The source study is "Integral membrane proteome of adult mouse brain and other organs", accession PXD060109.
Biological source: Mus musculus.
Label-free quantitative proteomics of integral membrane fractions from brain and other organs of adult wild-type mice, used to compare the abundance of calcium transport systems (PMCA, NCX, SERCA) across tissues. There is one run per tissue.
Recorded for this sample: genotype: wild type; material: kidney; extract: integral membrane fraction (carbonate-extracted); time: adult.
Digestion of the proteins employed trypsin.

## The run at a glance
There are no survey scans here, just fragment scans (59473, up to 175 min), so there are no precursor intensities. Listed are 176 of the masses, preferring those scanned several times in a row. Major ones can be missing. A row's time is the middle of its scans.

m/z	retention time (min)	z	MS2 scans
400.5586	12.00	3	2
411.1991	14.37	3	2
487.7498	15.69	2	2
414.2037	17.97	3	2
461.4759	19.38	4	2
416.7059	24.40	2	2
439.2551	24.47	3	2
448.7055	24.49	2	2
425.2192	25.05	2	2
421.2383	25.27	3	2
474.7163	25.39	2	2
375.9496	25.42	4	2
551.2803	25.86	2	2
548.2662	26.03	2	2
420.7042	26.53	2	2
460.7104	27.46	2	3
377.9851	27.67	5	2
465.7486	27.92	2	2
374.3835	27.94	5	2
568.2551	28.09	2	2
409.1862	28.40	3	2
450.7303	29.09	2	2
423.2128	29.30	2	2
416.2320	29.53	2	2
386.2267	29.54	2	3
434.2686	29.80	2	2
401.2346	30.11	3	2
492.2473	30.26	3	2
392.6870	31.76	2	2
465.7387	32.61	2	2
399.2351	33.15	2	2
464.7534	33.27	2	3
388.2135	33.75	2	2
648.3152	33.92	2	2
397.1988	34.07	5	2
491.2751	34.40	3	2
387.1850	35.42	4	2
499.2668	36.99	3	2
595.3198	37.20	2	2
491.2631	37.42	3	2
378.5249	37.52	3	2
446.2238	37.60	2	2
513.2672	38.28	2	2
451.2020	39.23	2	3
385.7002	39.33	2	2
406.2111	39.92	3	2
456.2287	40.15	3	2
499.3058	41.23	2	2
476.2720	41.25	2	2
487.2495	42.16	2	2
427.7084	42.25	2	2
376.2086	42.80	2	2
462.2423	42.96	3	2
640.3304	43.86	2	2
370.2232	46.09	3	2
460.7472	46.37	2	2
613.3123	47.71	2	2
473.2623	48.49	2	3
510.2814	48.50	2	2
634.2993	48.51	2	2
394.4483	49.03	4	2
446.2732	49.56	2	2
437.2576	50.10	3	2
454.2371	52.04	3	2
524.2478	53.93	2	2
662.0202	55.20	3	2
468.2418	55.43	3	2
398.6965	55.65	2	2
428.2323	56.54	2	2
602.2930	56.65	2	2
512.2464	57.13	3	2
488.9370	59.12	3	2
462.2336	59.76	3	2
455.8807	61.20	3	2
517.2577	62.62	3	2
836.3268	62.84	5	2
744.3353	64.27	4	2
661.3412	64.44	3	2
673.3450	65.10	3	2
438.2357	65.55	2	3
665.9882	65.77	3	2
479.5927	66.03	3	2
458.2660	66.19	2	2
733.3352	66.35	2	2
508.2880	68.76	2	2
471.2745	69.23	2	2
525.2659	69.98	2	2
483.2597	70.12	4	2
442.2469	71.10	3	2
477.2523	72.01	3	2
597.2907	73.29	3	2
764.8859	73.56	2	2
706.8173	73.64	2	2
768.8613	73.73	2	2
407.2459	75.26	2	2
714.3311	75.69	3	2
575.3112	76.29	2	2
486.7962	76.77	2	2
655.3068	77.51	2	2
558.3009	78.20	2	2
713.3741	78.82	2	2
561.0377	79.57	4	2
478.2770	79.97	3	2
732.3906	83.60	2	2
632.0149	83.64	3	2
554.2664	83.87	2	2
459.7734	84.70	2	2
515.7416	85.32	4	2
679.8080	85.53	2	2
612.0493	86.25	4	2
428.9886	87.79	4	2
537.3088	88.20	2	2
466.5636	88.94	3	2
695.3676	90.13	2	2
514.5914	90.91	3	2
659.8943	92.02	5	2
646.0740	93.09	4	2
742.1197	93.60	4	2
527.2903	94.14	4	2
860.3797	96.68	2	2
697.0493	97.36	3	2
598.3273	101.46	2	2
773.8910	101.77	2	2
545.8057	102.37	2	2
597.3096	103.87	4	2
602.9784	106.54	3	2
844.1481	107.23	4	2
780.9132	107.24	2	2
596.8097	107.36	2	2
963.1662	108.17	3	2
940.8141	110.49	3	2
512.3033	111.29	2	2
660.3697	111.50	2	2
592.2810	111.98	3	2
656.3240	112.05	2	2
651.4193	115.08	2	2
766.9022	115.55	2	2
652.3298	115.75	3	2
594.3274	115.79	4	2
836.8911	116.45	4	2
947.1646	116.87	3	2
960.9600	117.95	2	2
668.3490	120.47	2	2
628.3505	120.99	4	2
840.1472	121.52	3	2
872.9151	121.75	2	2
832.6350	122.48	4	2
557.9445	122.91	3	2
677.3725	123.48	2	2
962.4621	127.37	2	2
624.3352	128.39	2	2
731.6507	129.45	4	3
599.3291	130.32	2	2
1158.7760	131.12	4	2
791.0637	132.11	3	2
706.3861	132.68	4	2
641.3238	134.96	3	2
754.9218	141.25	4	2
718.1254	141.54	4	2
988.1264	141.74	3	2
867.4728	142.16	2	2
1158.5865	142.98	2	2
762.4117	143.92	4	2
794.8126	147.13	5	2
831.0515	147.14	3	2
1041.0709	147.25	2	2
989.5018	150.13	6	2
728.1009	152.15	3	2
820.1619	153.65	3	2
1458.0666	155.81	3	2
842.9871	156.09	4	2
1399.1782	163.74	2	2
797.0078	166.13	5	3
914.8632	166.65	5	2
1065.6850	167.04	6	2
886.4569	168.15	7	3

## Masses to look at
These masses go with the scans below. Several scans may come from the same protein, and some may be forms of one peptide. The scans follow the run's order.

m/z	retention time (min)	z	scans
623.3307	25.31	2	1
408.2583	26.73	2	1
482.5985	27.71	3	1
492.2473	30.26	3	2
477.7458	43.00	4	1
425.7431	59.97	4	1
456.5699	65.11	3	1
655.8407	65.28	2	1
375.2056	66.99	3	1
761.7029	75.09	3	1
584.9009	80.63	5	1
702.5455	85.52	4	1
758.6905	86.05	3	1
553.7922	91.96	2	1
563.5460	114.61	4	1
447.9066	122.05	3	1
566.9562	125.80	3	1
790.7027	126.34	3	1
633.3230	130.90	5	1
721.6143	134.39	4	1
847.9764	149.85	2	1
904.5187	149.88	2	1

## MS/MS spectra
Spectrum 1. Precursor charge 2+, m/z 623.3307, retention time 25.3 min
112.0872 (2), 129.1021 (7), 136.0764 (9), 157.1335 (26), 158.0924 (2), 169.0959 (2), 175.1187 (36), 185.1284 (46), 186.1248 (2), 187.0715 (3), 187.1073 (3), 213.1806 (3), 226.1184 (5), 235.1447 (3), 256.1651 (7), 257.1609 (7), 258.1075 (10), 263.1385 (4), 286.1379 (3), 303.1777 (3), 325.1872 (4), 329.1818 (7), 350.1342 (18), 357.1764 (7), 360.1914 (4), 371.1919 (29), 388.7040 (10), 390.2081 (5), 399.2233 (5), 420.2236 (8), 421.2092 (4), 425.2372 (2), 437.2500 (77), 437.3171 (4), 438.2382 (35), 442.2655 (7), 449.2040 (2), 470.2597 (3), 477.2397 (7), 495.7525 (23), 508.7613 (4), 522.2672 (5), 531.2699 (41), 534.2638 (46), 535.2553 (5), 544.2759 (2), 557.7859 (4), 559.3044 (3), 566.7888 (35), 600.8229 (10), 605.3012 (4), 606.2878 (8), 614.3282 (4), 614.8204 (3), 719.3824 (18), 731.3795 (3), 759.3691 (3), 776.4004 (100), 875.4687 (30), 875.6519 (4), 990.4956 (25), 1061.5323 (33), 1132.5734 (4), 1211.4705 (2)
Peak assignments:
y1+ 175.1187
y2+ 303.1777
y3+ 390.2081
y4+ 477.2397
y5+ 534.2638
y6+ 719.3824
y6++ 360.1914
y7+ 776.4004
y7++ 388.7040
y8+ 875.4687
y8++ 438.2382
y9+ 990.4956
y9++ 495.7525
y10+ 1061.5323
y10++ 531.2699
y11+ 1132.5734
y11++ 566.7888
b2+ 185.1284
b3+ 256.1651
b4+ 371.1919
b5+ 470.2597
y1-NH3+ 158.0924
y7-NH3+ 759.3691
y10-H2O++ 522.2672
y11-H2O++ 557.7859
a2+ 157.1335
a5+ 442.2655
prec-H2O++ 614.3282
prec-NH3++ 614.8204
int(AD) 187.0715
int(AAD) 258.1075
int(ADV) 286.1379
int(AADV) 357.1764
imm(R-NH3) 112.0872
Rank 1: LAADVGK(+57.02)GSSQR [90%]
From: ADP/ATP translocase 1 (Slc25a4, P48962)

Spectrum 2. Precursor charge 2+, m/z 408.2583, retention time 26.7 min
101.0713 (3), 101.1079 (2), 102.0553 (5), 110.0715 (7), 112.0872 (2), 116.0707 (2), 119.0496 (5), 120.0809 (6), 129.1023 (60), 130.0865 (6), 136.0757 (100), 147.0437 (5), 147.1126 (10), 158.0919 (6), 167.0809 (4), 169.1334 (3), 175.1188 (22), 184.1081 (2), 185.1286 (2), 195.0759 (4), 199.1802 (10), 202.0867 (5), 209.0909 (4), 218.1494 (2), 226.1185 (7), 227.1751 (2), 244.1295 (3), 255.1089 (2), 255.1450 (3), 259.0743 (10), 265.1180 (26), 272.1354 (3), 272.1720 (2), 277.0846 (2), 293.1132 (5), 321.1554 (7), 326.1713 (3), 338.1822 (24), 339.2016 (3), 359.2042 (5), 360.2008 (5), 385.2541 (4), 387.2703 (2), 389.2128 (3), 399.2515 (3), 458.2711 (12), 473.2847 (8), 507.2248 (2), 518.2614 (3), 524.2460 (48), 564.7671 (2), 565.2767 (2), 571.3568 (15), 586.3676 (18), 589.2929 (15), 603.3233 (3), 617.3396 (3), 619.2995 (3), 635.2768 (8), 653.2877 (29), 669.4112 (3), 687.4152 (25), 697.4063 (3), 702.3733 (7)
Peak assignments:
y1+ 175.1188
y3+ 360.2008
y4+ 473.2847
y5+ 586.3676
y6+ 687.4152
y1-NH3+ 158.0919
y2-NH3+ 272.1354
y6-H2O+ 669.4112
a1+ 101.1079
prec-H2O++ 399.2515
imm(R-NH3) 112.0872
Rank 1: KTLLANR [98%]
From: Magnesium transporter MRS2 homolog, mitochondrial (Mrs2, Q5NCE8)

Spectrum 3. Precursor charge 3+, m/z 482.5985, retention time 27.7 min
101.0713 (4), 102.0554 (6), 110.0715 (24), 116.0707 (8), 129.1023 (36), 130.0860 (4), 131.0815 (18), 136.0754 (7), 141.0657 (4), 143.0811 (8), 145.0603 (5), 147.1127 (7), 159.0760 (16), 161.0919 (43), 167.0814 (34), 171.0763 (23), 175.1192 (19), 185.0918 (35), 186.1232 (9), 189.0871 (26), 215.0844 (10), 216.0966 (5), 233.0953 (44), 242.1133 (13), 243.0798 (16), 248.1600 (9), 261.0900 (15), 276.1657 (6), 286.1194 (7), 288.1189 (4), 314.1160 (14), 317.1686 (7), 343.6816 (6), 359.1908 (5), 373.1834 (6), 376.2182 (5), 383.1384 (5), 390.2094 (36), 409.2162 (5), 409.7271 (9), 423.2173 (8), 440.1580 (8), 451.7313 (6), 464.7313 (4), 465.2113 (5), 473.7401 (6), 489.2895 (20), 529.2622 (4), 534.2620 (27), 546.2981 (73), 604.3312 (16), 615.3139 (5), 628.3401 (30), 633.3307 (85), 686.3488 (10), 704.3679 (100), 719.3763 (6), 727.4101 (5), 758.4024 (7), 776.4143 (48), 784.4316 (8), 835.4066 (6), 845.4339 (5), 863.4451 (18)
Compared with scan 1, this peptide measures about 200.13 Da heavier. Recurring here: that scan's y1+, y3+ and y5+.
Peak assignments:
y1+ 175.1192
y3+ 390.2094
y5+ 534.2620
y7+ 719.3763
y8++ 409.7271
b3++ 186.1232
b6+ 628.3401
b7+ 727.4101
b8+ 784.4316
y3-NH3+ 373.1834
imm(Q) 101.0713
Rank 1: TRLAADVGKGSSQR [99%]
From: ADP/ATP translocase 1 (Slc25a4, P48962)
Probably co-isolated: TSATDLQTK/2 at m/z 482.75, with y1+ 147.1127, b2+ 189.0871, y2+ 248.1600, y3+ 376.2182, y5+ 604.3312, y7+ 776.4143, y8+ 863.4451

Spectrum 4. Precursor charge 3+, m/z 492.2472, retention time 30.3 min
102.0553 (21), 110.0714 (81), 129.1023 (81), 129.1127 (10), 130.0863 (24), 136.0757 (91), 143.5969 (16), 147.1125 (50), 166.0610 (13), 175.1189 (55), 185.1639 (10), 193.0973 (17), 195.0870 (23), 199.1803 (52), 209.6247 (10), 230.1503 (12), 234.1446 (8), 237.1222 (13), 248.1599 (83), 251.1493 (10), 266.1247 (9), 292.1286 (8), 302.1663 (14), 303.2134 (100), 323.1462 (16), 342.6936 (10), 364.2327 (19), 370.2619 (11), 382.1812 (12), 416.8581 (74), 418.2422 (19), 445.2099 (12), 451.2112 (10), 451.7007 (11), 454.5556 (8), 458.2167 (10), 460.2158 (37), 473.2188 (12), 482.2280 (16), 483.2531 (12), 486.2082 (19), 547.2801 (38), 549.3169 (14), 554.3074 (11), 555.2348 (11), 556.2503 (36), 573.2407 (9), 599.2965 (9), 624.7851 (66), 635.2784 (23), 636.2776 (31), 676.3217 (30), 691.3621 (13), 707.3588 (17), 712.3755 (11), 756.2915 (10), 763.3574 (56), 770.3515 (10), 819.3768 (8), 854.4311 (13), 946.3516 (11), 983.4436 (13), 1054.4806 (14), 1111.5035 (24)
Peak assignments:
y1+ 175.1189
y2+ 303.2134
y3+ 418.2422
y3++ 209.6247
y4+ 547.2801
y5+ 676.3217
y6+ 763.3574
y6++ 382.1812
y8+ 983.4436
y9+ 1054.4806
y10+ 1111.5035
y10++ 556.2503
y11++ 624.7851
y11+++ 416.8581
y12+++ 454.5556
b3+ 364.2327
b6+ 549.3169
b7+ 712.3755
y2-NH3++ 143.5969
a2+ 199.1803
int(HG) 195.0870
int(IH) 251.1493
int(HGA) 266.1247
int(AGY) 292.1286
int(HGAG) 323.1462
imm(E) 102.0553
imm(H) 110.0714
imm(R) 129.1127
imm(Y) 136.0757
Rank 1: IIHGAGYSEEDKR [99%]
From: Guanine nucleotide-binding protein subunit alpha-11 (Gna11, P21278)

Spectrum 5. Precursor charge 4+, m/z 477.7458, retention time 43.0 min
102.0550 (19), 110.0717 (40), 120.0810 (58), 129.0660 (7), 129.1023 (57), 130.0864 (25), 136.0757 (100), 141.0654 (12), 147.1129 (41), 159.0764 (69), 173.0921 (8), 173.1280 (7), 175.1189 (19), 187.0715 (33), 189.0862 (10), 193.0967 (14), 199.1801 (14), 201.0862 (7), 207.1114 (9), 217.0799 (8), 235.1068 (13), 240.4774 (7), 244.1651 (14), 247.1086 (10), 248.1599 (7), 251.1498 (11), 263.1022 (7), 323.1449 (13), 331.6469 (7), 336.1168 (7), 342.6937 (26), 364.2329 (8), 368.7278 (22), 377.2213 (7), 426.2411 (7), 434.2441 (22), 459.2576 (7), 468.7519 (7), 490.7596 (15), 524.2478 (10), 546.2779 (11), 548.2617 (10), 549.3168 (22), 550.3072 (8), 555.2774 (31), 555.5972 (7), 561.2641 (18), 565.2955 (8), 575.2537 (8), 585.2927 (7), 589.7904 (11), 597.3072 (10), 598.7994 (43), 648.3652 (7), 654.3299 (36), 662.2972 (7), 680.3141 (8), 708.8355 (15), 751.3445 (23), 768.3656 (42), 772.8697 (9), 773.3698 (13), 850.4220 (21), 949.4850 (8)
Compared with scan 4, this peptide measures about 433.23 Da heavier. Shared peaks include that scan's b3+ and b6+. Shifted by that mass, divided by the ion's charge: scan 4's y3++ to 426.2411 (y7++ here), y6++ to 598.7994 (y10++ here), y10++ to 772.8697 (y14++ here), y11+++ to 561.2641 (y15+++ here).
Peak assignments:
y1+ 147.1129
y2+ 248.1599
y6++ 368.7278
y7++ 426.2411
y8++ 490.7596
y9++ 555.2774
y10++ 598.7994
y12++ 708.8355
y14++ 772.8697
y15+++ 561.2641
b3+ 364.2329
b6+ 549.3168
y1-H2O+ 129.1023
y1-NH3+ 130.0864
y3-H2O+ 377.2213
y4-H2O+ 434.2441
y9-H2O++ 546.2779
y10-H2O++ 589.7904
a2+ 199.1801
int(GA) 129.0660
int(SE-CO) 189.0862
int(SE) 217.0799
int(IH) 251.1498
int(HGAG) 323.1449
imm(E) 102.0550
imm(H) 110.0717
imm(F) 120.0810
imm(Y) 136.0757
y14++ iso1 773.3698
Rank 1: IIHGAGYSEEDKRGFTK [99%]
From: Guanine nucleotide-binding protein subunit alpha-11 (Gna11, P21278)

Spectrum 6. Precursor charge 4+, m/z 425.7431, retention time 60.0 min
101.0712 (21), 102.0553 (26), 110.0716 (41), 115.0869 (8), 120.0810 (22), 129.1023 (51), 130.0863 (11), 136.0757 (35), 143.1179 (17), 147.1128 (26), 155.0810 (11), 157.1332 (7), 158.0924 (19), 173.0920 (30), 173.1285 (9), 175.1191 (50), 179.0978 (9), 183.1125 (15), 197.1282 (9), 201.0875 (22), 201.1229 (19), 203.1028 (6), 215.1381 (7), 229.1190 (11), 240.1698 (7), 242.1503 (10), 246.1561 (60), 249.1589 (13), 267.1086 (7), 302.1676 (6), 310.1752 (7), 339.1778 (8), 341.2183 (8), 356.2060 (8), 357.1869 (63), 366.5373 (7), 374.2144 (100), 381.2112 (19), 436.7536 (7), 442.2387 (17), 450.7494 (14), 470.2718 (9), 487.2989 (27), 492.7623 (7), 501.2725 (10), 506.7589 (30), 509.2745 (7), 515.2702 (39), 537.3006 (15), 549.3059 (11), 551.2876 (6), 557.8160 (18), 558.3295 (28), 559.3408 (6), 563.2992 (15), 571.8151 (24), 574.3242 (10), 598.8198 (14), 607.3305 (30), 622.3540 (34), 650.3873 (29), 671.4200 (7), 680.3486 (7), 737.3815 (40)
Peak assignments:
y1+ 175.1191
y2+ 246.1561
y3+ 374.2144
y4+ 487.2989
y5+ 558.3295
y6+ 671.4200
b2++ 129.1023
b7++ 450.7494
b8++ 515.2702
b9++ 571.8151
b10++ 607.3305
y1-NH3+ 158.0924
y3-H2O+ 356.2060
y3-NH3+ 357.1869
y3-NH3++ 179.0978
y4-NH3+ 470.2718
b2-NH3+ 240.1698
b3-NH3+ 341.2183
b7-NH3++ 442.2387
b8-NH3++ 506.7589
b9-NH3++ 563.2992
b10-NH3++ 598.8198
int(LQ) 242.1503
int(HE) 267.1086
imm(Q) 101.0712
imm(E) 102.0553
imm(H) 110.0716
imm(Y) 136.0757
Rank 1: KKTELYHELALQAR [99%]
From: Magnesium transporter MRS2 homolog, mitochondrial (Mrs2, Q5NCE8)

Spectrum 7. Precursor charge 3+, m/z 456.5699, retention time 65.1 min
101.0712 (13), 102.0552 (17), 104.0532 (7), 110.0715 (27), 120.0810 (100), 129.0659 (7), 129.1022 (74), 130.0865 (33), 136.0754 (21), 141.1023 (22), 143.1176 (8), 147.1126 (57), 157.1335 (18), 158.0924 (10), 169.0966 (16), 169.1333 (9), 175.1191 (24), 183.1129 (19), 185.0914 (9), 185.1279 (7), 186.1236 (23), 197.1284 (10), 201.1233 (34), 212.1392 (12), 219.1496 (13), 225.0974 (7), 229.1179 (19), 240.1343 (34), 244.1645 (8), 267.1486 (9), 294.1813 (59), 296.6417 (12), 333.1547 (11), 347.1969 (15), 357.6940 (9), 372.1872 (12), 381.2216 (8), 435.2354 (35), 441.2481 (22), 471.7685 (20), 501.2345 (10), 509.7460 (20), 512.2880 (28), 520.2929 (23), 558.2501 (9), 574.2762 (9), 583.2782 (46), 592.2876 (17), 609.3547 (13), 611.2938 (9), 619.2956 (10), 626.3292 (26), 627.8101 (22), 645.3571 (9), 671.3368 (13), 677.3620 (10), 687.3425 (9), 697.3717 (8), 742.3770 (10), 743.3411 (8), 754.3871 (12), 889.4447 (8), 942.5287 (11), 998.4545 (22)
Peak assignments:
y1+ 147.1126
y2+ 294.1813
y3+ 441.2481
y4+ 512.2880
y5+ 626.3292
y6+ 697.3717
y7+ 754.3871
y9+ 998.4545
y10++ 592.2876
y11++ 627.8101
b2+ 185.1279
b6+ 671.3368
b7+ 742.3770
b11++ 611.2938
y1-H2O+ 129.1022
y1-NH3+ 130.0865
y10-H2O++ 583.2782
y11-NH3++ 619.2956
a2+ 157.1335
int(GA-CO) 101.0712
int(GA) 129.0659
int(NAF) 333.1547
int(AK(+57.02)D) 372.1872
imm(E) 102.0552
imm(F) 120.0810
Rank 1: IAK(+57.02)DEGANAFFK [70%]; else something unlisted [30%]
From: ADP/ATP translocase 1 (Slc25a4, P48962), if the peptide is right

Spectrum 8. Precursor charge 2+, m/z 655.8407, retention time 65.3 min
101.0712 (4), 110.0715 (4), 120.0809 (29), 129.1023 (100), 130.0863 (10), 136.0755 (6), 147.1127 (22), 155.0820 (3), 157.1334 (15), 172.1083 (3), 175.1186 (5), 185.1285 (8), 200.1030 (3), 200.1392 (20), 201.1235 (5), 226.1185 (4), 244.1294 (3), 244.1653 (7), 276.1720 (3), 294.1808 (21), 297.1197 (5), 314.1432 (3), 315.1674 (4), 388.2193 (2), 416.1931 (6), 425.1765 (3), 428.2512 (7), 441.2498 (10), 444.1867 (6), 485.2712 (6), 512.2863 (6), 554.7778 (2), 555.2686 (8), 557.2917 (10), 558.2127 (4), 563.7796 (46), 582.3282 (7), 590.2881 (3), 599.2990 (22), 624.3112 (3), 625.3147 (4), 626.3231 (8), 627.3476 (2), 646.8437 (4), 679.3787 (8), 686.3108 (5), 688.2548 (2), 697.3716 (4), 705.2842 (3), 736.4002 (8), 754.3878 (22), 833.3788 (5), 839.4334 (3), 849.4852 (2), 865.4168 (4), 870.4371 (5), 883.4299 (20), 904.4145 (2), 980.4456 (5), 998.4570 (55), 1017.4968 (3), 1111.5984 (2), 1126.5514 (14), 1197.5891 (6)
Peak assignments:
y1+ 147.1127
y2+ 294.1808
y3+ 441.2498
y4+ 512.2863
y5+ 626.3231
y6+ 697.3716
y7+ 754.3878
y8+ 883.4299
y9+ 998.4570
y10+ 1126.5514
y10++ 563.7796
y11+ 1197.5891
y11++ 599.2990
b2+ 185.1285
b4+ 428.2512
b5+ 557.2917
b9+ 870.4371
b10+ 1017.4968
y1-H2O+ 129.1023
y1-NH3+ 130.0863
y2-H2O+ 276.1720
y8-H2O+ 865.4168
y9-H2O+ 980.4456
y10-H2O++ 554.7778
y10-NH3++ 555.2686
y11-H2O++ 590.2881
a2+ 157.1334
int(AK) 200.1392
int(KD) 244.1294
int(AKD) 315.1674
imm(F) 120.0809
Rank 1: IAKDEGANAFFK [99%]
From: ADP/ATP translocase 1 (Slc25a4, P48962)
Probably co-isolated: QAGGFLGPPPPSGK/2 at m/z 655.35, with b2+ 200.1030, b4+ 314.1432, y4+ 388.2193, y5+ 485.2712, y6+ 582.3282, y7+ 679.3787, y8+ 736.4002, y9+ 849.4852

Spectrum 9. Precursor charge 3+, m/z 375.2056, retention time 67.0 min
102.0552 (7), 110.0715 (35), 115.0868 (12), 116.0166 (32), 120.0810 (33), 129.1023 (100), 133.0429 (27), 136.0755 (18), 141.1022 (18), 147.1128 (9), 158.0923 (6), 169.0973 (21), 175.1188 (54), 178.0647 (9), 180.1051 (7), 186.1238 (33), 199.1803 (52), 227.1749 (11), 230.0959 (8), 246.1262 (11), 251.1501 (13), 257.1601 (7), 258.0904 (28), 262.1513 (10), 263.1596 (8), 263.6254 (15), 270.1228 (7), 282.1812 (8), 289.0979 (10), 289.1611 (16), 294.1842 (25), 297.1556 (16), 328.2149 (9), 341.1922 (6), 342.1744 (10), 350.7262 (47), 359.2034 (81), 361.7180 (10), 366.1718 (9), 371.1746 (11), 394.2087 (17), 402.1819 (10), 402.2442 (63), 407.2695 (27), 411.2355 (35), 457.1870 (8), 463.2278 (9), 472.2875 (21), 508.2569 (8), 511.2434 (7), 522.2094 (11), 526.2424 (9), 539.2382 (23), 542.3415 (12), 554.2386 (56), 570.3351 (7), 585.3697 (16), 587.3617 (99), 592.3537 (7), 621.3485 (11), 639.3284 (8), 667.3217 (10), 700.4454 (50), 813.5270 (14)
Peak assignments:
y1+ 175.1188
y2+ 262.1513
y3+ 359.2034
y3++ 180.1051
y4+ 472.2875
y5+ 585.3697
y6++ 361.7180
b2+ 289.0979
b3+ 402.1819
b4+ 539.2382
b4++ 270.1228
y1-NH3+ 158.0923
y3-H2O+ 341.1922
y3-NH3+ 342.1744
b4-NH3+ 522.2094
a1+ 133.0429
a4+ 511.2434
imm(H) 110.0715
Rank 1: C(+57.02)QLHLLPSR [99%]
From: Guanine nucleotide-exchange factor SEC12 (Preb, Q9WUQ2)

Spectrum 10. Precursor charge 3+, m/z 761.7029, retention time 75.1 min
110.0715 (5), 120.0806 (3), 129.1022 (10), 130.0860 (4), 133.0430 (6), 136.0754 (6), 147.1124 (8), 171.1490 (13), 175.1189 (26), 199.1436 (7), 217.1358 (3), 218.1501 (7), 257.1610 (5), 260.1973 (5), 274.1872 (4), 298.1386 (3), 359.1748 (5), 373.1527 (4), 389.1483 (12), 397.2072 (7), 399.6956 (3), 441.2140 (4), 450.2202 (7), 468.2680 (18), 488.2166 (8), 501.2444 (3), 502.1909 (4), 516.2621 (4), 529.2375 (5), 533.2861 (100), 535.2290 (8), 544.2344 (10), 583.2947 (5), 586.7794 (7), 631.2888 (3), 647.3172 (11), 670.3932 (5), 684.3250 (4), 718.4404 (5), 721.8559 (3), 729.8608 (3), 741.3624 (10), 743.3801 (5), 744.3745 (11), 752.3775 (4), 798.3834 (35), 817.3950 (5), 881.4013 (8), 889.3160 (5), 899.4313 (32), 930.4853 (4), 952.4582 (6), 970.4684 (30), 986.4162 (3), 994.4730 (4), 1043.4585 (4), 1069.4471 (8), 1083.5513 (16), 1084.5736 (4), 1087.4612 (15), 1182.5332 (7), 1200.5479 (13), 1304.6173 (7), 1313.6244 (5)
Peak assignments:
y1+ 175.1189
y2+ 274.1872
y4+ 468.2680
y5+ 583.2947
y7+ 741.3624
y8+ 798.3834
y8++ 399.6956
y9+ 899.4313
y9++ 450.2202
y10+ 970.4684
y11+ 1083.5513
b2+ 199.1436
b3+ 359.1748
b8+ 986.4162
b9+ 1087.4612
b9++ 544.2344
b10+ 1200.5479
b11+ 1313.6244
y2-NH3+ 257.1610
y9-H2O++ 441.2140
y10-H2O+ 952.4582
b9-H2O+ 1069.4471
b9-H2O++ 535.2290
b10-H2O+ 1182.5332
b12-NH3++ 684.3250
a2+ 171.1490
imm(H) 110.0715
imm(F) 120.0806
imm(C(cam)) 133.0430
Rank 1: VVC(+57.02)FNHDNTLLATGGTDGHVR [99%]
From: Guanine nucleotide-exchange factor SEC12 (Preb, Q9WUQ2)

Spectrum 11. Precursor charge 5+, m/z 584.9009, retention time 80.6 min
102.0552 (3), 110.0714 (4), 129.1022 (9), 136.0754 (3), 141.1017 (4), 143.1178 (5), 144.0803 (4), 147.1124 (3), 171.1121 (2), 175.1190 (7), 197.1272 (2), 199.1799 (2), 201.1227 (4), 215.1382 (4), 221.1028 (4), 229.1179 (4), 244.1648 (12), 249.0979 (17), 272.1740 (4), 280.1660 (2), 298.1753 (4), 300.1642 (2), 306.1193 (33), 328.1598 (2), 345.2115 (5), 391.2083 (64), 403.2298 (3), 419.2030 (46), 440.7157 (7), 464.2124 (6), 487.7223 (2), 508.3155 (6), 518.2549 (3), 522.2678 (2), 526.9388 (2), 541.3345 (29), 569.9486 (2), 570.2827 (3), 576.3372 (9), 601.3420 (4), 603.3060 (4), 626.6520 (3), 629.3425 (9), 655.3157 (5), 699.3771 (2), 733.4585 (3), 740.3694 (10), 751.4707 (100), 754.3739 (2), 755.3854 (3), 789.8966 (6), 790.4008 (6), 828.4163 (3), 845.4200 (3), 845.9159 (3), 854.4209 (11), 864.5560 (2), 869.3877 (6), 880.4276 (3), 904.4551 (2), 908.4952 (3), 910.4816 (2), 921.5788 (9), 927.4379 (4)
Peak assignments: nothing assigned
Rank 1: not identified

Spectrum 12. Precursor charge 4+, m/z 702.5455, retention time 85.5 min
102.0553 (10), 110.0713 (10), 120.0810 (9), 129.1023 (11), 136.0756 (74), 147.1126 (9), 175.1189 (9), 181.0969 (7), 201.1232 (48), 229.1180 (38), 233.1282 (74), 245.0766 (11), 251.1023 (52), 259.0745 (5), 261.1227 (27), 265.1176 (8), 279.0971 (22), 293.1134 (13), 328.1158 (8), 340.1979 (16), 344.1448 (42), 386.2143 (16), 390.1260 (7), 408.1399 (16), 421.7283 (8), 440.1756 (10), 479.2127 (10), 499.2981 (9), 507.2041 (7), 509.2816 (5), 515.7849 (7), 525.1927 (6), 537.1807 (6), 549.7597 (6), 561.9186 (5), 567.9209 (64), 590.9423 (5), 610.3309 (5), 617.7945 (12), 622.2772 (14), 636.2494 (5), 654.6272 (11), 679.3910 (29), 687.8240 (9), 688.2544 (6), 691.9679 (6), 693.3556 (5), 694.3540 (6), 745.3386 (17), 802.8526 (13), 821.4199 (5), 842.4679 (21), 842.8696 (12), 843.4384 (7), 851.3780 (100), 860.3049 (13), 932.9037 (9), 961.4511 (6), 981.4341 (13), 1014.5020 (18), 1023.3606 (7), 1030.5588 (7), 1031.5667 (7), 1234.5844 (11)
Peak assignments: nothing assigned
Rank 1: no confident match

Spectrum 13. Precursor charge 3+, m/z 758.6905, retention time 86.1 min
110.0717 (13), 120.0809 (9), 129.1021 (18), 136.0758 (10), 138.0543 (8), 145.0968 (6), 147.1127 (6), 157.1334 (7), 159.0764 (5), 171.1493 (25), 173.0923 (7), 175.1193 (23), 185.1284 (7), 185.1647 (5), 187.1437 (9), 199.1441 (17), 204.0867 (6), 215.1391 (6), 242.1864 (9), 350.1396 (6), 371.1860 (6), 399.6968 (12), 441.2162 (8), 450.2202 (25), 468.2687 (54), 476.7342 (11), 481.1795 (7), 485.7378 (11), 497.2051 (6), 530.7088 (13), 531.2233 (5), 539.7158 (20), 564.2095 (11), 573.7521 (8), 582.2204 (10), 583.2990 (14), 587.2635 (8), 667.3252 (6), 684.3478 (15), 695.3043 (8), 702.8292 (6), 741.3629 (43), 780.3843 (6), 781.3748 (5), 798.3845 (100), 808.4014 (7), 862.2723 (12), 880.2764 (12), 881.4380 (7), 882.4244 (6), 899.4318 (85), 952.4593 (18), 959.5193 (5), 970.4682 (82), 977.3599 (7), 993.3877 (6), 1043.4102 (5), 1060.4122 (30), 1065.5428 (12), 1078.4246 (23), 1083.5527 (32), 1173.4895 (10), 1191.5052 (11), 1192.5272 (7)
Relative to scan 10, the neutral mass is about 9.04 Da lighter. The peaks in common include that scan's y5+, y7+, y8+, y8++, y9+, y9++, y10+ and y11+. Shifted by that mass, divided by the ion's charge: scan 10's b3+ to 350.1396, b9+ to 1078.4246, b9++ to 539.7158, b10+ to 1191.5052.
Peak assignments:
y1+ 175.1193
y4+ 468.2687
y5+ 583.2990
y6+ 684.3478
y7+ 741.3629
y7++ 371.1860
y8+ 798.3845
y8++ 399.6968
y9+ 899.4318
y9++ 450.2202
y10+ 970.4682
y10++ 485.7378
y11+ 1083.5527
b2+ 199.1441
b3+ 350.1396
b4+ 497.2051
b9+ 1078.4246
b9++ 539.7158
b10+ 1191.5052
y9-H2O++ 441.2162
y10-H2O+ 952.4593
y10-H2O++ 476.7342
y11-H2O+ 1065.5428
b9-H2O+ 1060.4122
b9-H2O++ 530.7088
b10-H2O+ 1173.4895
a2+ 171.1493
int(AT-CO) 145.0968
int(LA-CO) 157.1334
int(TG) 159.0764
int(AT) 173.0923
int(LA) 185.1284
int(TL-CO) 187.1437
int(TL) 215.1391
int(NHDN) 481.1795
imm(H) 110.0717
imm(F) 120.0809
Rank 1: VVC(+47.98)FNHDNTLLATGGTDGHVR [90%]
From: Guanine nucleotide-exchange factor SEC12 (Preb, Q9WUQ2)

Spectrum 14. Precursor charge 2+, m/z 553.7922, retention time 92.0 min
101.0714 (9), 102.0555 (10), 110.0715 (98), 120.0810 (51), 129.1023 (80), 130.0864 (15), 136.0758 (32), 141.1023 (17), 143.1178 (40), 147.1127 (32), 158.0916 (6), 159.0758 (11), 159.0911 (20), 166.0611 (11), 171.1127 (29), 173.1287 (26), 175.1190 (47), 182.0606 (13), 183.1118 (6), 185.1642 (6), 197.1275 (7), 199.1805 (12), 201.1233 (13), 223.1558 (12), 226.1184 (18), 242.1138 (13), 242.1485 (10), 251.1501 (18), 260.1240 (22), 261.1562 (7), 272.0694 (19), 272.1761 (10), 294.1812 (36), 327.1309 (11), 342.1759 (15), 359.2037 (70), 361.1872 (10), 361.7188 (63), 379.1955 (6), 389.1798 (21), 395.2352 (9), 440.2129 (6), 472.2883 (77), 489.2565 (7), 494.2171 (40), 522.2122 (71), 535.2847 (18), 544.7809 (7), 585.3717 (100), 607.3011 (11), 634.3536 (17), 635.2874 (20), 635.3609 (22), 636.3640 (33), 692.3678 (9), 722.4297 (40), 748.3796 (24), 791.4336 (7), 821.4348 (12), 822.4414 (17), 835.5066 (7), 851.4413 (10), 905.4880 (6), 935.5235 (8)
Compared with scan 9, the neutral mass is about 17.03 Da lighter. Recurring here: scan 9's y1+, y3+, y4+, y5+ and y6++. Shifted by that mass: scan 9's b2+ to 272.0694, b4+ to 522.2122.
Peak assignments:
y1+ 175.1190
y3+ 359.2037
y4+ 472.2883
y5+ 585.3717
y6+ 722.4297
y6++ 361.7188
y7+ 835.5066
b2+ 272.0694
b4+ 522.2122
b6+ 748.3796
y1-NH3+ 158.0916
y3-NH3+ 342.1759
a4+ 494.2171
prec-H2O++ 544.7809
int(LH-CO) 223.1558
int(LH) 251.1501
imm(H) 110.0715
Rank 1: C(+57.02)Q(-17.03)LHLLPSR [90%]
From: Guanine nucleotide-exchange factor SEC12 (Preb, Q9WUQ2)

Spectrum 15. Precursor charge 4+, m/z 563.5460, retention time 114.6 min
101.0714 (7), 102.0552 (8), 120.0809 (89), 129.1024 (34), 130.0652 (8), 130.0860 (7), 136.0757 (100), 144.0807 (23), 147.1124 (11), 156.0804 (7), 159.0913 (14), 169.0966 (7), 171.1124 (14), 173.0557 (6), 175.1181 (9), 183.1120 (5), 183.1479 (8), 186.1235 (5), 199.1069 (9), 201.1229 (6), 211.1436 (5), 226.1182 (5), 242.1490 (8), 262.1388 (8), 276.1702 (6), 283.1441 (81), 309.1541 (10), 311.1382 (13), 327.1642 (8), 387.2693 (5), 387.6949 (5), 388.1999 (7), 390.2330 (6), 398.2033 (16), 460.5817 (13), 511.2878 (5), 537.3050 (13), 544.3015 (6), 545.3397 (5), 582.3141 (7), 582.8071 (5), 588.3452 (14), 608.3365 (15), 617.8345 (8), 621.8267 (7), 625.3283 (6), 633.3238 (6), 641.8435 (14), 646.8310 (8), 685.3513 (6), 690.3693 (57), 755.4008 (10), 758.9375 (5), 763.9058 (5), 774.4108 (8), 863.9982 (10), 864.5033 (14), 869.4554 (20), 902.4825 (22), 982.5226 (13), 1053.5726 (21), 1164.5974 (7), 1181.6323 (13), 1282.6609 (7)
Peak assignments:
y1+ 175.1181
y3+ 387.2693
y5+ 588.3452
y8+ 902.4825
y9++ 544.3015
y10++ 617.8345
b7+ 685.3513
imm(E) 102.0552
imm(F) 120.0809
imm(W) 159.0913
Rank 1: IAKDEGANAFFK(+57.02)GAWSNVLR [30%]; else (+57.02)-IAKDEGANAFFKGAWSNVLR [10%]; else something unlisted [60%]
Same sequence; the site is what is uncertain.
From: ADP/ATP translocase 1 (Slc25a4, P48962), if the peptide is right

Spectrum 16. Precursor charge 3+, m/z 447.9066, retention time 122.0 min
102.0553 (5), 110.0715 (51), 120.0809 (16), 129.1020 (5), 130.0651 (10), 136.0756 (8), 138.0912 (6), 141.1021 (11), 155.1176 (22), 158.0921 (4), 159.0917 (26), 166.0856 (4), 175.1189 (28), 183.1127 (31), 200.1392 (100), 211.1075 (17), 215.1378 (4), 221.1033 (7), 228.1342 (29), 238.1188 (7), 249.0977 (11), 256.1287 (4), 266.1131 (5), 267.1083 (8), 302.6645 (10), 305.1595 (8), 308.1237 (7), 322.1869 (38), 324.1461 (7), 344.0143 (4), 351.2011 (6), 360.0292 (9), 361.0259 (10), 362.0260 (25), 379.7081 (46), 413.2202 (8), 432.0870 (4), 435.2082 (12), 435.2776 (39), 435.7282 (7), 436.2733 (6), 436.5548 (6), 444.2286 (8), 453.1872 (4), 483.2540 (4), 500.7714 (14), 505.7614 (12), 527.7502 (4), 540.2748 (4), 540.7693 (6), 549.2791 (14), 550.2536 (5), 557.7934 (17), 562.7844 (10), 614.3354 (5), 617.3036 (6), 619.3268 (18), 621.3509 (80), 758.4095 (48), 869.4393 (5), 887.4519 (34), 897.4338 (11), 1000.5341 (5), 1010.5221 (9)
Peak assignments:
y1+ 175.1189
y2+ 322.1869
y4+ 621.3509
y5+ 758.4095
y5++ 379.7081
y6+ 887.4519
y6++ 444.2286
y7+ 1000.5341
y7++ 500.7714
y8++ 557.7934
y9++ 614.3354
b2+ 228.1342
y1-NH3+ 158.0921
y2-NH3+ 305.1595
y4-NH3++ 302.6645
y6-H2O+ 869.4393
y8-NH3++ 549.2791
b2-NH3+ 211.1075
a2+ 200.1392
int(EH-H2O) 249.0977
int(EH) 267.1083
int(HW) 324.1461
int(EHW) 453.1872
imm(E) 102.0553
imm(H) 110.0715
imm(F) 120.0809
imm(W) 159.0917
Rank 1: NLNLEHWLFR [99%]
From: Magnesium transporter MRS2 homolog, mitochondrial (Mrs2, Q5NCE8)

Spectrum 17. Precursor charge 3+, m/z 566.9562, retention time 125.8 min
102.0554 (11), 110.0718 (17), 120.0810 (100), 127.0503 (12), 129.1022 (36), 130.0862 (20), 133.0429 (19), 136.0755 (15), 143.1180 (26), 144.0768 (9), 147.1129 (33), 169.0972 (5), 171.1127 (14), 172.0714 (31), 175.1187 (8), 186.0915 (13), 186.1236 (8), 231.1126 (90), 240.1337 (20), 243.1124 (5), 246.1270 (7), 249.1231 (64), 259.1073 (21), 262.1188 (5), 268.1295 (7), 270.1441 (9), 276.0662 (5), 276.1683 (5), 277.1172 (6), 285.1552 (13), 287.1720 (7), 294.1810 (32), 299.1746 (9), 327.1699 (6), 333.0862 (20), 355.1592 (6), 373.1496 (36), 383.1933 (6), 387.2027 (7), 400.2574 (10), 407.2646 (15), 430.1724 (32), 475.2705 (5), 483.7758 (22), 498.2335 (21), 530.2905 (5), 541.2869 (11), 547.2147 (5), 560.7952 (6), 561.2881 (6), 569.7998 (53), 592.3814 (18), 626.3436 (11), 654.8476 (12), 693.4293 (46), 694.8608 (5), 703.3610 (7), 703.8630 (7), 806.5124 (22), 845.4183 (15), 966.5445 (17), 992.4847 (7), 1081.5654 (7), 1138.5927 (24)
Peak assignments:
y1+ 147.1129
y2+ 294.1810
y3+ 407.2646
y4+ 592.3814
y5+ 693.4293
y6+ 806.5124
y7+ 966.5445
y7++ 483.7758
y8+ 1081.5654
y8++ 541.2869
y9+ 1138.5927
y9++ 569.7998
y10++ 626.3436
y11++ 654.8476
b2+ 277.1172
y1-H2O+ 129.1022
y1-NH3+ 130.0862
y2-H2O+ 276.1683
y9-H2O++ 560.7952
y12-NH3++ 703.3610
b2-H2O+ 259.1073
b3-H2O+ 373.1496
b4-H2O+ 430.1724
a1+ 102.0554
a2+ 249.1231
int(GL-CO) 143.1180
int(NG-CO) 144.0768
int(GL) 171.1127
int(NG) 172.0714
int(FN) 262.1188
int(DC(+57.02)) 276.0662
int(NGL) 285.1552
int(TK(+57.02)) 287.1720
int(GDC(+57.02)) 333.0862
int(LTK(+57.02)) 400.2574
imm(F) 120.0810
imm(C(cam)) 133.0429
y12-NH3++ iso1 703.8630
Rank 1: EFNGLGDC(+57.02)LTK(+57.02)IFK [90%]
From: ADP/ATP translocase 1 (Slc25a4, P48962)

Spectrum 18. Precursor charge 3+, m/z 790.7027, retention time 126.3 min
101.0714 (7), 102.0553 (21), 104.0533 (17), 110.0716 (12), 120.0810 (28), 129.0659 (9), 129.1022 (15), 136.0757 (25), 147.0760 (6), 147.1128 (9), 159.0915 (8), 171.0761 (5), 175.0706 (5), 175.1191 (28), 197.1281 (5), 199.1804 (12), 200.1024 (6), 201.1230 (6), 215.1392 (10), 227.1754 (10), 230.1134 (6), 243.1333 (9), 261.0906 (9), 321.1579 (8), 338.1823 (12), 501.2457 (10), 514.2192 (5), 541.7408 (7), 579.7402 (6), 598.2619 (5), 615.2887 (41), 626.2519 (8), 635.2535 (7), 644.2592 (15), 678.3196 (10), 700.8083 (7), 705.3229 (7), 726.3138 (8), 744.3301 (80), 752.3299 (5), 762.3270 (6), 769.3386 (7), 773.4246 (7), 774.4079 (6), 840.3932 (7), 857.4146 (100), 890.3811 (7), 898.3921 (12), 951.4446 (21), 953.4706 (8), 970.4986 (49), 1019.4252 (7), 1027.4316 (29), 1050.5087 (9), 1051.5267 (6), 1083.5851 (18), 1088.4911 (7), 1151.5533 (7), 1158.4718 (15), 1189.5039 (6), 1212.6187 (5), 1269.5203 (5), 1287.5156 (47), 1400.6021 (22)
Peak assignments:
y1+ 175.1191
y2+ 338.1823
y3+ 501.2457
y4+ 615.2887
y5+ 744.3301
y6+ 857.4146
y7+ 970.4986
y8+ 1083.5851
y9+ 1212.6187
b2+ 175.0706
b9+ 898.3921
b10+ 1027.4316
b10++ 514.2192
b11+ 1158.4718
b11++ 579.7402
b12+ 1287.5156
b12++ 644.2592
b13+ 1400.6021
b13++ 700.8083
y2-NH3+ 321.1579
y4-NH3+ 598.2619
y5-H2O+ 726.3138
y6-NH3+ 840.3932
y7-NH3+ 953.4706
b12-H2O++ 635.2535
a2+ 147.0760
int(LL-CO) 199.1804
int(EL-CO) 215.1392
int(LL) 227.1754
int(EL) 243.1333
int(EM) 261.0906
imm(E) 102.0553
imm(M) 104.0533
imm(H) 110.0716
imm(Y) 136.0757
Rank 1: SSTGIDHAEEMELLLENYYR [99%]
From: Magnesium transporter MRS2 homolog, mitochondrial (Mrs2, Q5NCE8)

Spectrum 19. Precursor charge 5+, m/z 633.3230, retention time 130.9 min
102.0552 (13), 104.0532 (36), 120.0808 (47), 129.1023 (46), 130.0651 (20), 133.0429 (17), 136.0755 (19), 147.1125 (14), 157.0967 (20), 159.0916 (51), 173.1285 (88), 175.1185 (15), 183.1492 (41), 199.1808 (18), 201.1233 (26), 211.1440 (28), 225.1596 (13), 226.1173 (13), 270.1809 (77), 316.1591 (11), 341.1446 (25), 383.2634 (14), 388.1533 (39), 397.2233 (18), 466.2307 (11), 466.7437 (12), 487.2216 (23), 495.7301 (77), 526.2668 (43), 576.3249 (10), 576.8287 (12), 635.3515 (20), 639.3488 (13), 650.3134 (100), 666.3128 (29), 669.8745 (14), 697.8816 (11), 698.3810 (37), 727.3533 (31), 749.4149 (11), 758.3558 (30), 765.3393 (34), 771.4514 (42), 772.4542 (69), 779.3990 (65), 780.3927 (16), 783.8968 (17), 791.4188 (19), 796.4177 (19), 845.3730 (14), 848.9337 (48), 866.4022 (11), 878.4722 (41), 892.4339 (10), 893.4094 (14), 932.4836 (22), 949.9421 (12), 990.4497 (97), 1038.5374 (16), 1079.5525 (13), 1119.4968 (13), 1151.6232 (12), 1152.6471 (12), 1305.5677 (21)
Peak assignments:
y1+ 175.1185
y6+ 758.3558
y7+ 845.3730
y13++ 727.3533
y14++ 783.8968
y16++ 892.4339
b7+ 796.4177
b9+ 1038.5374
b10+ 1151.6232
b10++ 576.3249
b7-NH3+ 779.3990
imm(E) 102.0552
imm(F) 120.0808
imm(C(cam)) 133.0429
b10++ iso1 576.8287
Rank 1: NGVHFLQLELINGC(+57.02)LSASLLHSHDTETR at M+1 [80%]; else NGVHFLQLELIN(+0.98)GC(+57.02)LSASLLHSHDTETR [10%]
The 1 Da shift has two readings: isotope or deamidation.
From: Guanine nucleotide-exchange factor SEC12 (Preb, Q9WUQ2)

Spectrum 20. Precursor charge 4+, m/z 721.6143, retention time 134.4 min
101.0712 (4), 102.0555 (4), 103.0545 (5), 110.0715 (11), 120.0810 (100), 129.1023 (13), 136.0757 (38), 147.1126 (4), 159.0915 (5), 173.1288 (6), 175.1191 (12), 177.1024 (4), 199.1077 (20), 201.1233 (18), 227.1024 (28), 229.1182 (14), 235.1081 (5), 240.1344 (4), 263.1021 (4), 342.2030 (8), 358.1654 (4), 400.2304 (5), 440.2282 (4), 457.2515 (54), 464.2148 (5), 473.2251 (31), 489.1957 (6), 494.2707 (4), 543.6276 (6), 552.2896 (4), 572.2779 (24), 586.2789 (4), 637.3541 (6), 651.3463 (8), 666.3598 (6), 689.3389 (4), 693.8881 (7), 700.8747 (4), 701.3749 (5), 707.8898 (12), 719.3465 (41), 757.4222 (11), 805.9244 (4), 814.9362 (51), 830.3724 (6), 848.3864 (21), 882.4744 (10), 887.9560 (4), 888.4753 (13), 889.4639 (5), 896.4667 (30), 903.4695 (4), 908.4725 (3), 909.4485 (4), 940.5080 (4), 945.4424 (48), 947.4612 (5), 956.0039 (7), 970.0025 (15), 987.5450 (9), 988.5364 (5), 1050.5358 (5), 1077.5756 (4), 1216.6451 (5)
Peak assignments:
y1+ 175.1191
y3+ 400.2304
y4+ 457.2515
y5+ 572.2779
y6+ 719.3465
y7+ 848.3864
y8+ 945.4424
y8++ 473.2251
b2+ 229.1182
b3+ 342.2030
b11++ 651.3463
b12++ 707.8898
b13++ 757.4222
b14++ 814.9362
b14+++ 543.6276
b15++ 896.4667
b16++ 970.0025
y4-NH3+ 440.2282
y7-H2O+ 830.3724
y8-H2O++ 464.2148
b14-H2O++ 805.9244
b15-NH3++ 887.9560
a2+ 201.1233
int(PE-CO) 199.1077
int(PE) 227.1024
int(FD-CO) 235.1081
int(FD) 263.1021
int(PEFD) 489.1957
imm(Q) 101.0712
imm(E) 102.0555
imm(H) 110.0715
imm(F) 120.0810
imm(Y) 136.0757
Rank 1: DLLEDKILHSHLVDYFPEFDGPQR [99%]
From: Guanine nucleotide-binding protein subunit alpha-11 (Gna11, P21278)

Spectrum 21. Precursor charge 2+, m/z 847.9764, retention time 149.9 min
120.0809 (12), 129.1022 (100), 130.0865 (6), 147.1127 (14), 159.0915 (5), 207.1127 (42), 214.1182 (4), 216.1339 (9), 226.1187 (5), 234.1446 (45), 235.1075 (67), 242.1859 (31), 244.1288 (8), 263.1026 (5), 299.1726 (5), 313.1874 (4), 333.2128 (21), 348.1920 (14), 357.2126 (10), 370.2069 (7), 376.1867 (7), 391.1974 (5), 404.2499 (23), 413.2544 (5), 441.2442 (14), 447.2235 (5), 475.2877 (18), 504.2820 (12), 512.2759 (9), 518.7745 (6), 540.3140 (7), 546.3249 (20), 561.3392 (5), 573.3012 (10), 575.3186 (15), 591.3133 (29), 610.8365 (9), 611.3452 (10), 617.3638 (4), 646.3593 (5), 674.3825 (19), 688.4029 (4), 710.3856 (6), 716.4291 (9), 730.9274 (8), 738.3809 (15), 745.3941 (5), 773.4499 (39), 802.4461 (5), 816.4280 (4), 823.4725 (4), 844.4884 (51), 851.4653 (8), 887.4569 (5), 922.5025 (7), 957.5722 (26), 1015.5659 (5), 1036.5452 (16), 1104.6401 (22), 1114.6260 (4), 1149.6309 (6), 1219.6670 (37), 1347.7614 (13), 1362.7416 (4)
Peak assignments:
y1+ 147.1127
y2+ 234.1446
y3+ 333.2128
y4+ 404.2499
y5+ 475.2877
y6+ 546.3249
y8+ 716.4291
y9+ 773.4499
y10+ 844.4884
y11+ 957.5722
y12+ 1104.6401
y13+ 1219.6670
y14+ 1347.7614
y14++ 674.3825
y15++ 730.9274
b2+ 235.1075
b3+ 348.1920
b5+ 591.3133
b6+ 738.3809
b7+ 851.4653
b8+ 922.5025
b10+ 1036.5452
b10++ 518.7745
b11+ 1149.6309
b11++ 575.3186
b12++ 610.8365
b13++ 646.3593
b14+ 1362.7416
y1-H2O+ 129.1022
y1-NH3+ 130.0865
y2-H2O+ 216.1339
b5-H2O+ 573.3012
a2+ 207.1127
a6+ 710.3856
a7+ 823.4725
int(AAA) 214.1182
int(LK) 242.1859
int(KD) 244.1288
int(DF) 263.1026
int(LAGG) 299.1726
int(GIAA) 313.1874
int(LKD) 357.2126
int(DFL) 376.1867
int(KDF) 391.1974
int(DFLA) 447.2235
int(FLKD) 504.2820
imm(F) 120.0809
Rank 1: SFLKDFLAGGIAAAVSK [99%]
From: ADP/ATP translocase 1 (Slc25a4, P48962)

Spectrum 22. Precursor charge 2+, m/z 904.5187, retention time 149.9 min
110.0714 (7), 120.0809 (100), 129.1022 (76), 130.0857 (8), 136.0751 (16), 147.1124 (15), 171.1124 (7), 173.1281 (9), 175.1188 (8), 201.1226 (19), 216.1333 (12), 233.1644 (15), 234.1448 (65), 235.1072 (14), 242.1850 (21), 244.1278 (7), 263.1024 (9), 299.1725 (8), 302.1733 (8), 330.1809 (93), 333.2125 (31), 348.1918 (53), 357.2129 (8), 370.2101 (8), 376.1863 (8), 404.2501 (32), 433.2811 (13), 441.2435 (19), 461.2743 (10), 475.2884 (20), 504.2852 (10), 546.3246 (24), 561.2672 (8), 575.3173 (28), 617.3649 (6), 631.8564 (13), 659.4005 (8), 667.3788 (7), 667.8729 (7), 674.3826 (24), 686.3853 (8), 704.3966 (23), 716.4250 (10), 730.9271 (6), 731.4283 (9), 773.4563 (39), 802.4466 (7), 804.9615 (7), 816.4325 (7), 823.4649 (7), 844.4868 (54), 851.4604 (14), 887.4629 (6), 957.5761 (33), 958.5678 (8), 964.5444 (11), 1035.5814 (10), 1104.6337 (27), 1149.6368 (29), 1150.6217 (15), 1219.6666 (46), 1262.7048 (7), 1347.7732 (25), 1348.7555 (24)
Compared with scan 21, this peptide measures about 113.08 Da heavier. Shared peaks include that scan's y9+, y10+, y11+, y12+, y13+, y14+, y14++ and y15++. Moved by the same mass: scan 21's b2+ to 348.1918 (b3+ here), b3+ to 461.2743 (b4+ here), b5+ to 704.3966 (b6+ here), b6+ to 851.4604 (b7+ here), b7+ to 964.5444 (b8+ here).
Peak assignments:
y1+ 147.1124
y2+ 234.1448
y3+ 333.2125
y4+ 404.2501
y5+ 475.2884
y6+ 546.3246
y7+ 659.4005
y8+ 716.4250
y9+ 773.4563
y10+ 844.4868
y11+ 957.5761
y12+ 1104.6337
y13+ 1219.6666
y14+ 1347.7732
y14++ 674.3826
y15++ 730.9271
b2+ 201.1226
b3+ 348.1918
b4+ 461.2743
b6+ 704.3966
b7+ 851.4604
b8+ 964.5444
b9+ 1035.5814
b11+ 1149.6368
b11++ 575.3173
b12+ 1262.7048
b12++ 631.8564
b13++ 667.3788
y1-H2O+ 129.1022
y1-NH3+ 130.0857
y2-H2O+ 216.1333
b3-H2O+ 330.1809
b6-H2O+ 686.3853
a2+ 173.1281
a4+ 433.2811
a7+ 823.4649
int(GI) 171.1124
int(SF) 235.1072
int(LK) 242.1850
int(KD) 244.1278
int(DF) 263.1024
int(LAGG) 299.1725
int(LKD) 357.2129
int(DFL) 376.1863
imm(F) 120.0809
y15++ iso1 731.4283
Rank 1: LSFLKDFLAGGIAAAVSK [99%]
From: ADP/ATP translocase 1 (Slc25a4, P48962)

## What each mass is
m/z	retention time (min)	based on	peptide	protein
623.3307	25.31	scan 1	LAADVGK(+57.02)GSSQR	Slc25a4
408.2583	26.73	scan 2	KTLLANR	Mrs2
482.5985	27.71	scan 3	TRLAADVGKGSSQR	Slc25a4
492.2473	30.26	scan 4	IIHGAGYSEEDKR	Gna11
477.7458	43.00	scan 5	IIHGAGYSEEDKRGFTK	Gna11
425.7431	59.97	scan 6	KKTELYHELALQAR	Mrs2
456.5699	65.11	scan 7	IAK(+57.02)DEGANAFFK (uncertain)	Slc25a4, if the peptide is right
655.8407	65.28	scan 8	IAKDEGANAFFK	Slc25a4
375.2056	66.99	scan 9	C(+57.02)QLHLLPSR	Preb
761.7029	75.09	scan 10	VVC(+57.02)FNHDNTLLATGGTDGHVR	Preb
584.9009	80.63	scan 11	unlabelled	-
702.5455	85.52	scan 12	unlabelled	-
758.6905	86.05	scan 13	VVC(+47.98)FNHDNTLLATGGTDGHVR	Preb
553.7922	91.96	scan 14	C(+57.02)Q(-17.03)LHLLPSR	Preb
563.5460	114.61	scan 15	IAKDEGANAFFK(+57.02)GAWSNVLR (only a guess)	Slc25a4, if the peptide is right
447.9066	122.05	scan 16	NLNLEHWLFR	Mrs2
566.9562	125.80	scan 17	EFNGLGDC(+57.02)LTK(+57.02)IFK	Slc25a4
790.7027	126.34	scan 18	SSTGIDHAEEMELLLENYYR	Mrs2
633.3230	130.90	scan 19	NGVHFLQLELINGC(+57.02)LSASLLHSHDTETR at M+1 (uncertain)	Preb
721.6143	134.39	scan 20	DLLEDKILHSHLVDYFPEFDGPQR	Gna11
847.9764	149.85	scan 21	SFLKDFLAGGIAAAVSK	Slc25a4
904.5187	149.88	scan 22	LSFLKDFLAGGIAAAVSK	Slc25a4

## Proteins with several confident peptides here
- Scans 1, 3, 8, 17, 21 and 22: 6 peptides of ADP/ATP translocase 1 (Slc25a4, P48962). These scans cover residues 6-23, 139-166 and 261-272 of its 298 residues. Scans 7 and 15 may belong here too.
- Scans 2, 6, 16 and 18: 4 peptides of Magnesium transporter MRS2 homolog, mitochondrial (Mrs2, Q5NCE8). These scans cover residues 94-107, 147-156, 273-292 and 405-411 of its 434 residues.
- Scans 4, 5 and 20: 3 peptides of Guanine nucleotide-binding protein subunit alpha-11 (Gna11, P21278). These scans cover residues 61-77 and 277-300 of its 359 residues.
- Scans 9, 10, 13, 14 and 19: 3 peptides of Guanine nucleotide-exchange factor SEC12 (Preb, Q9WUQ2). These scans cover residues 43-70, 159-179 and 378-386 of its 417 residues.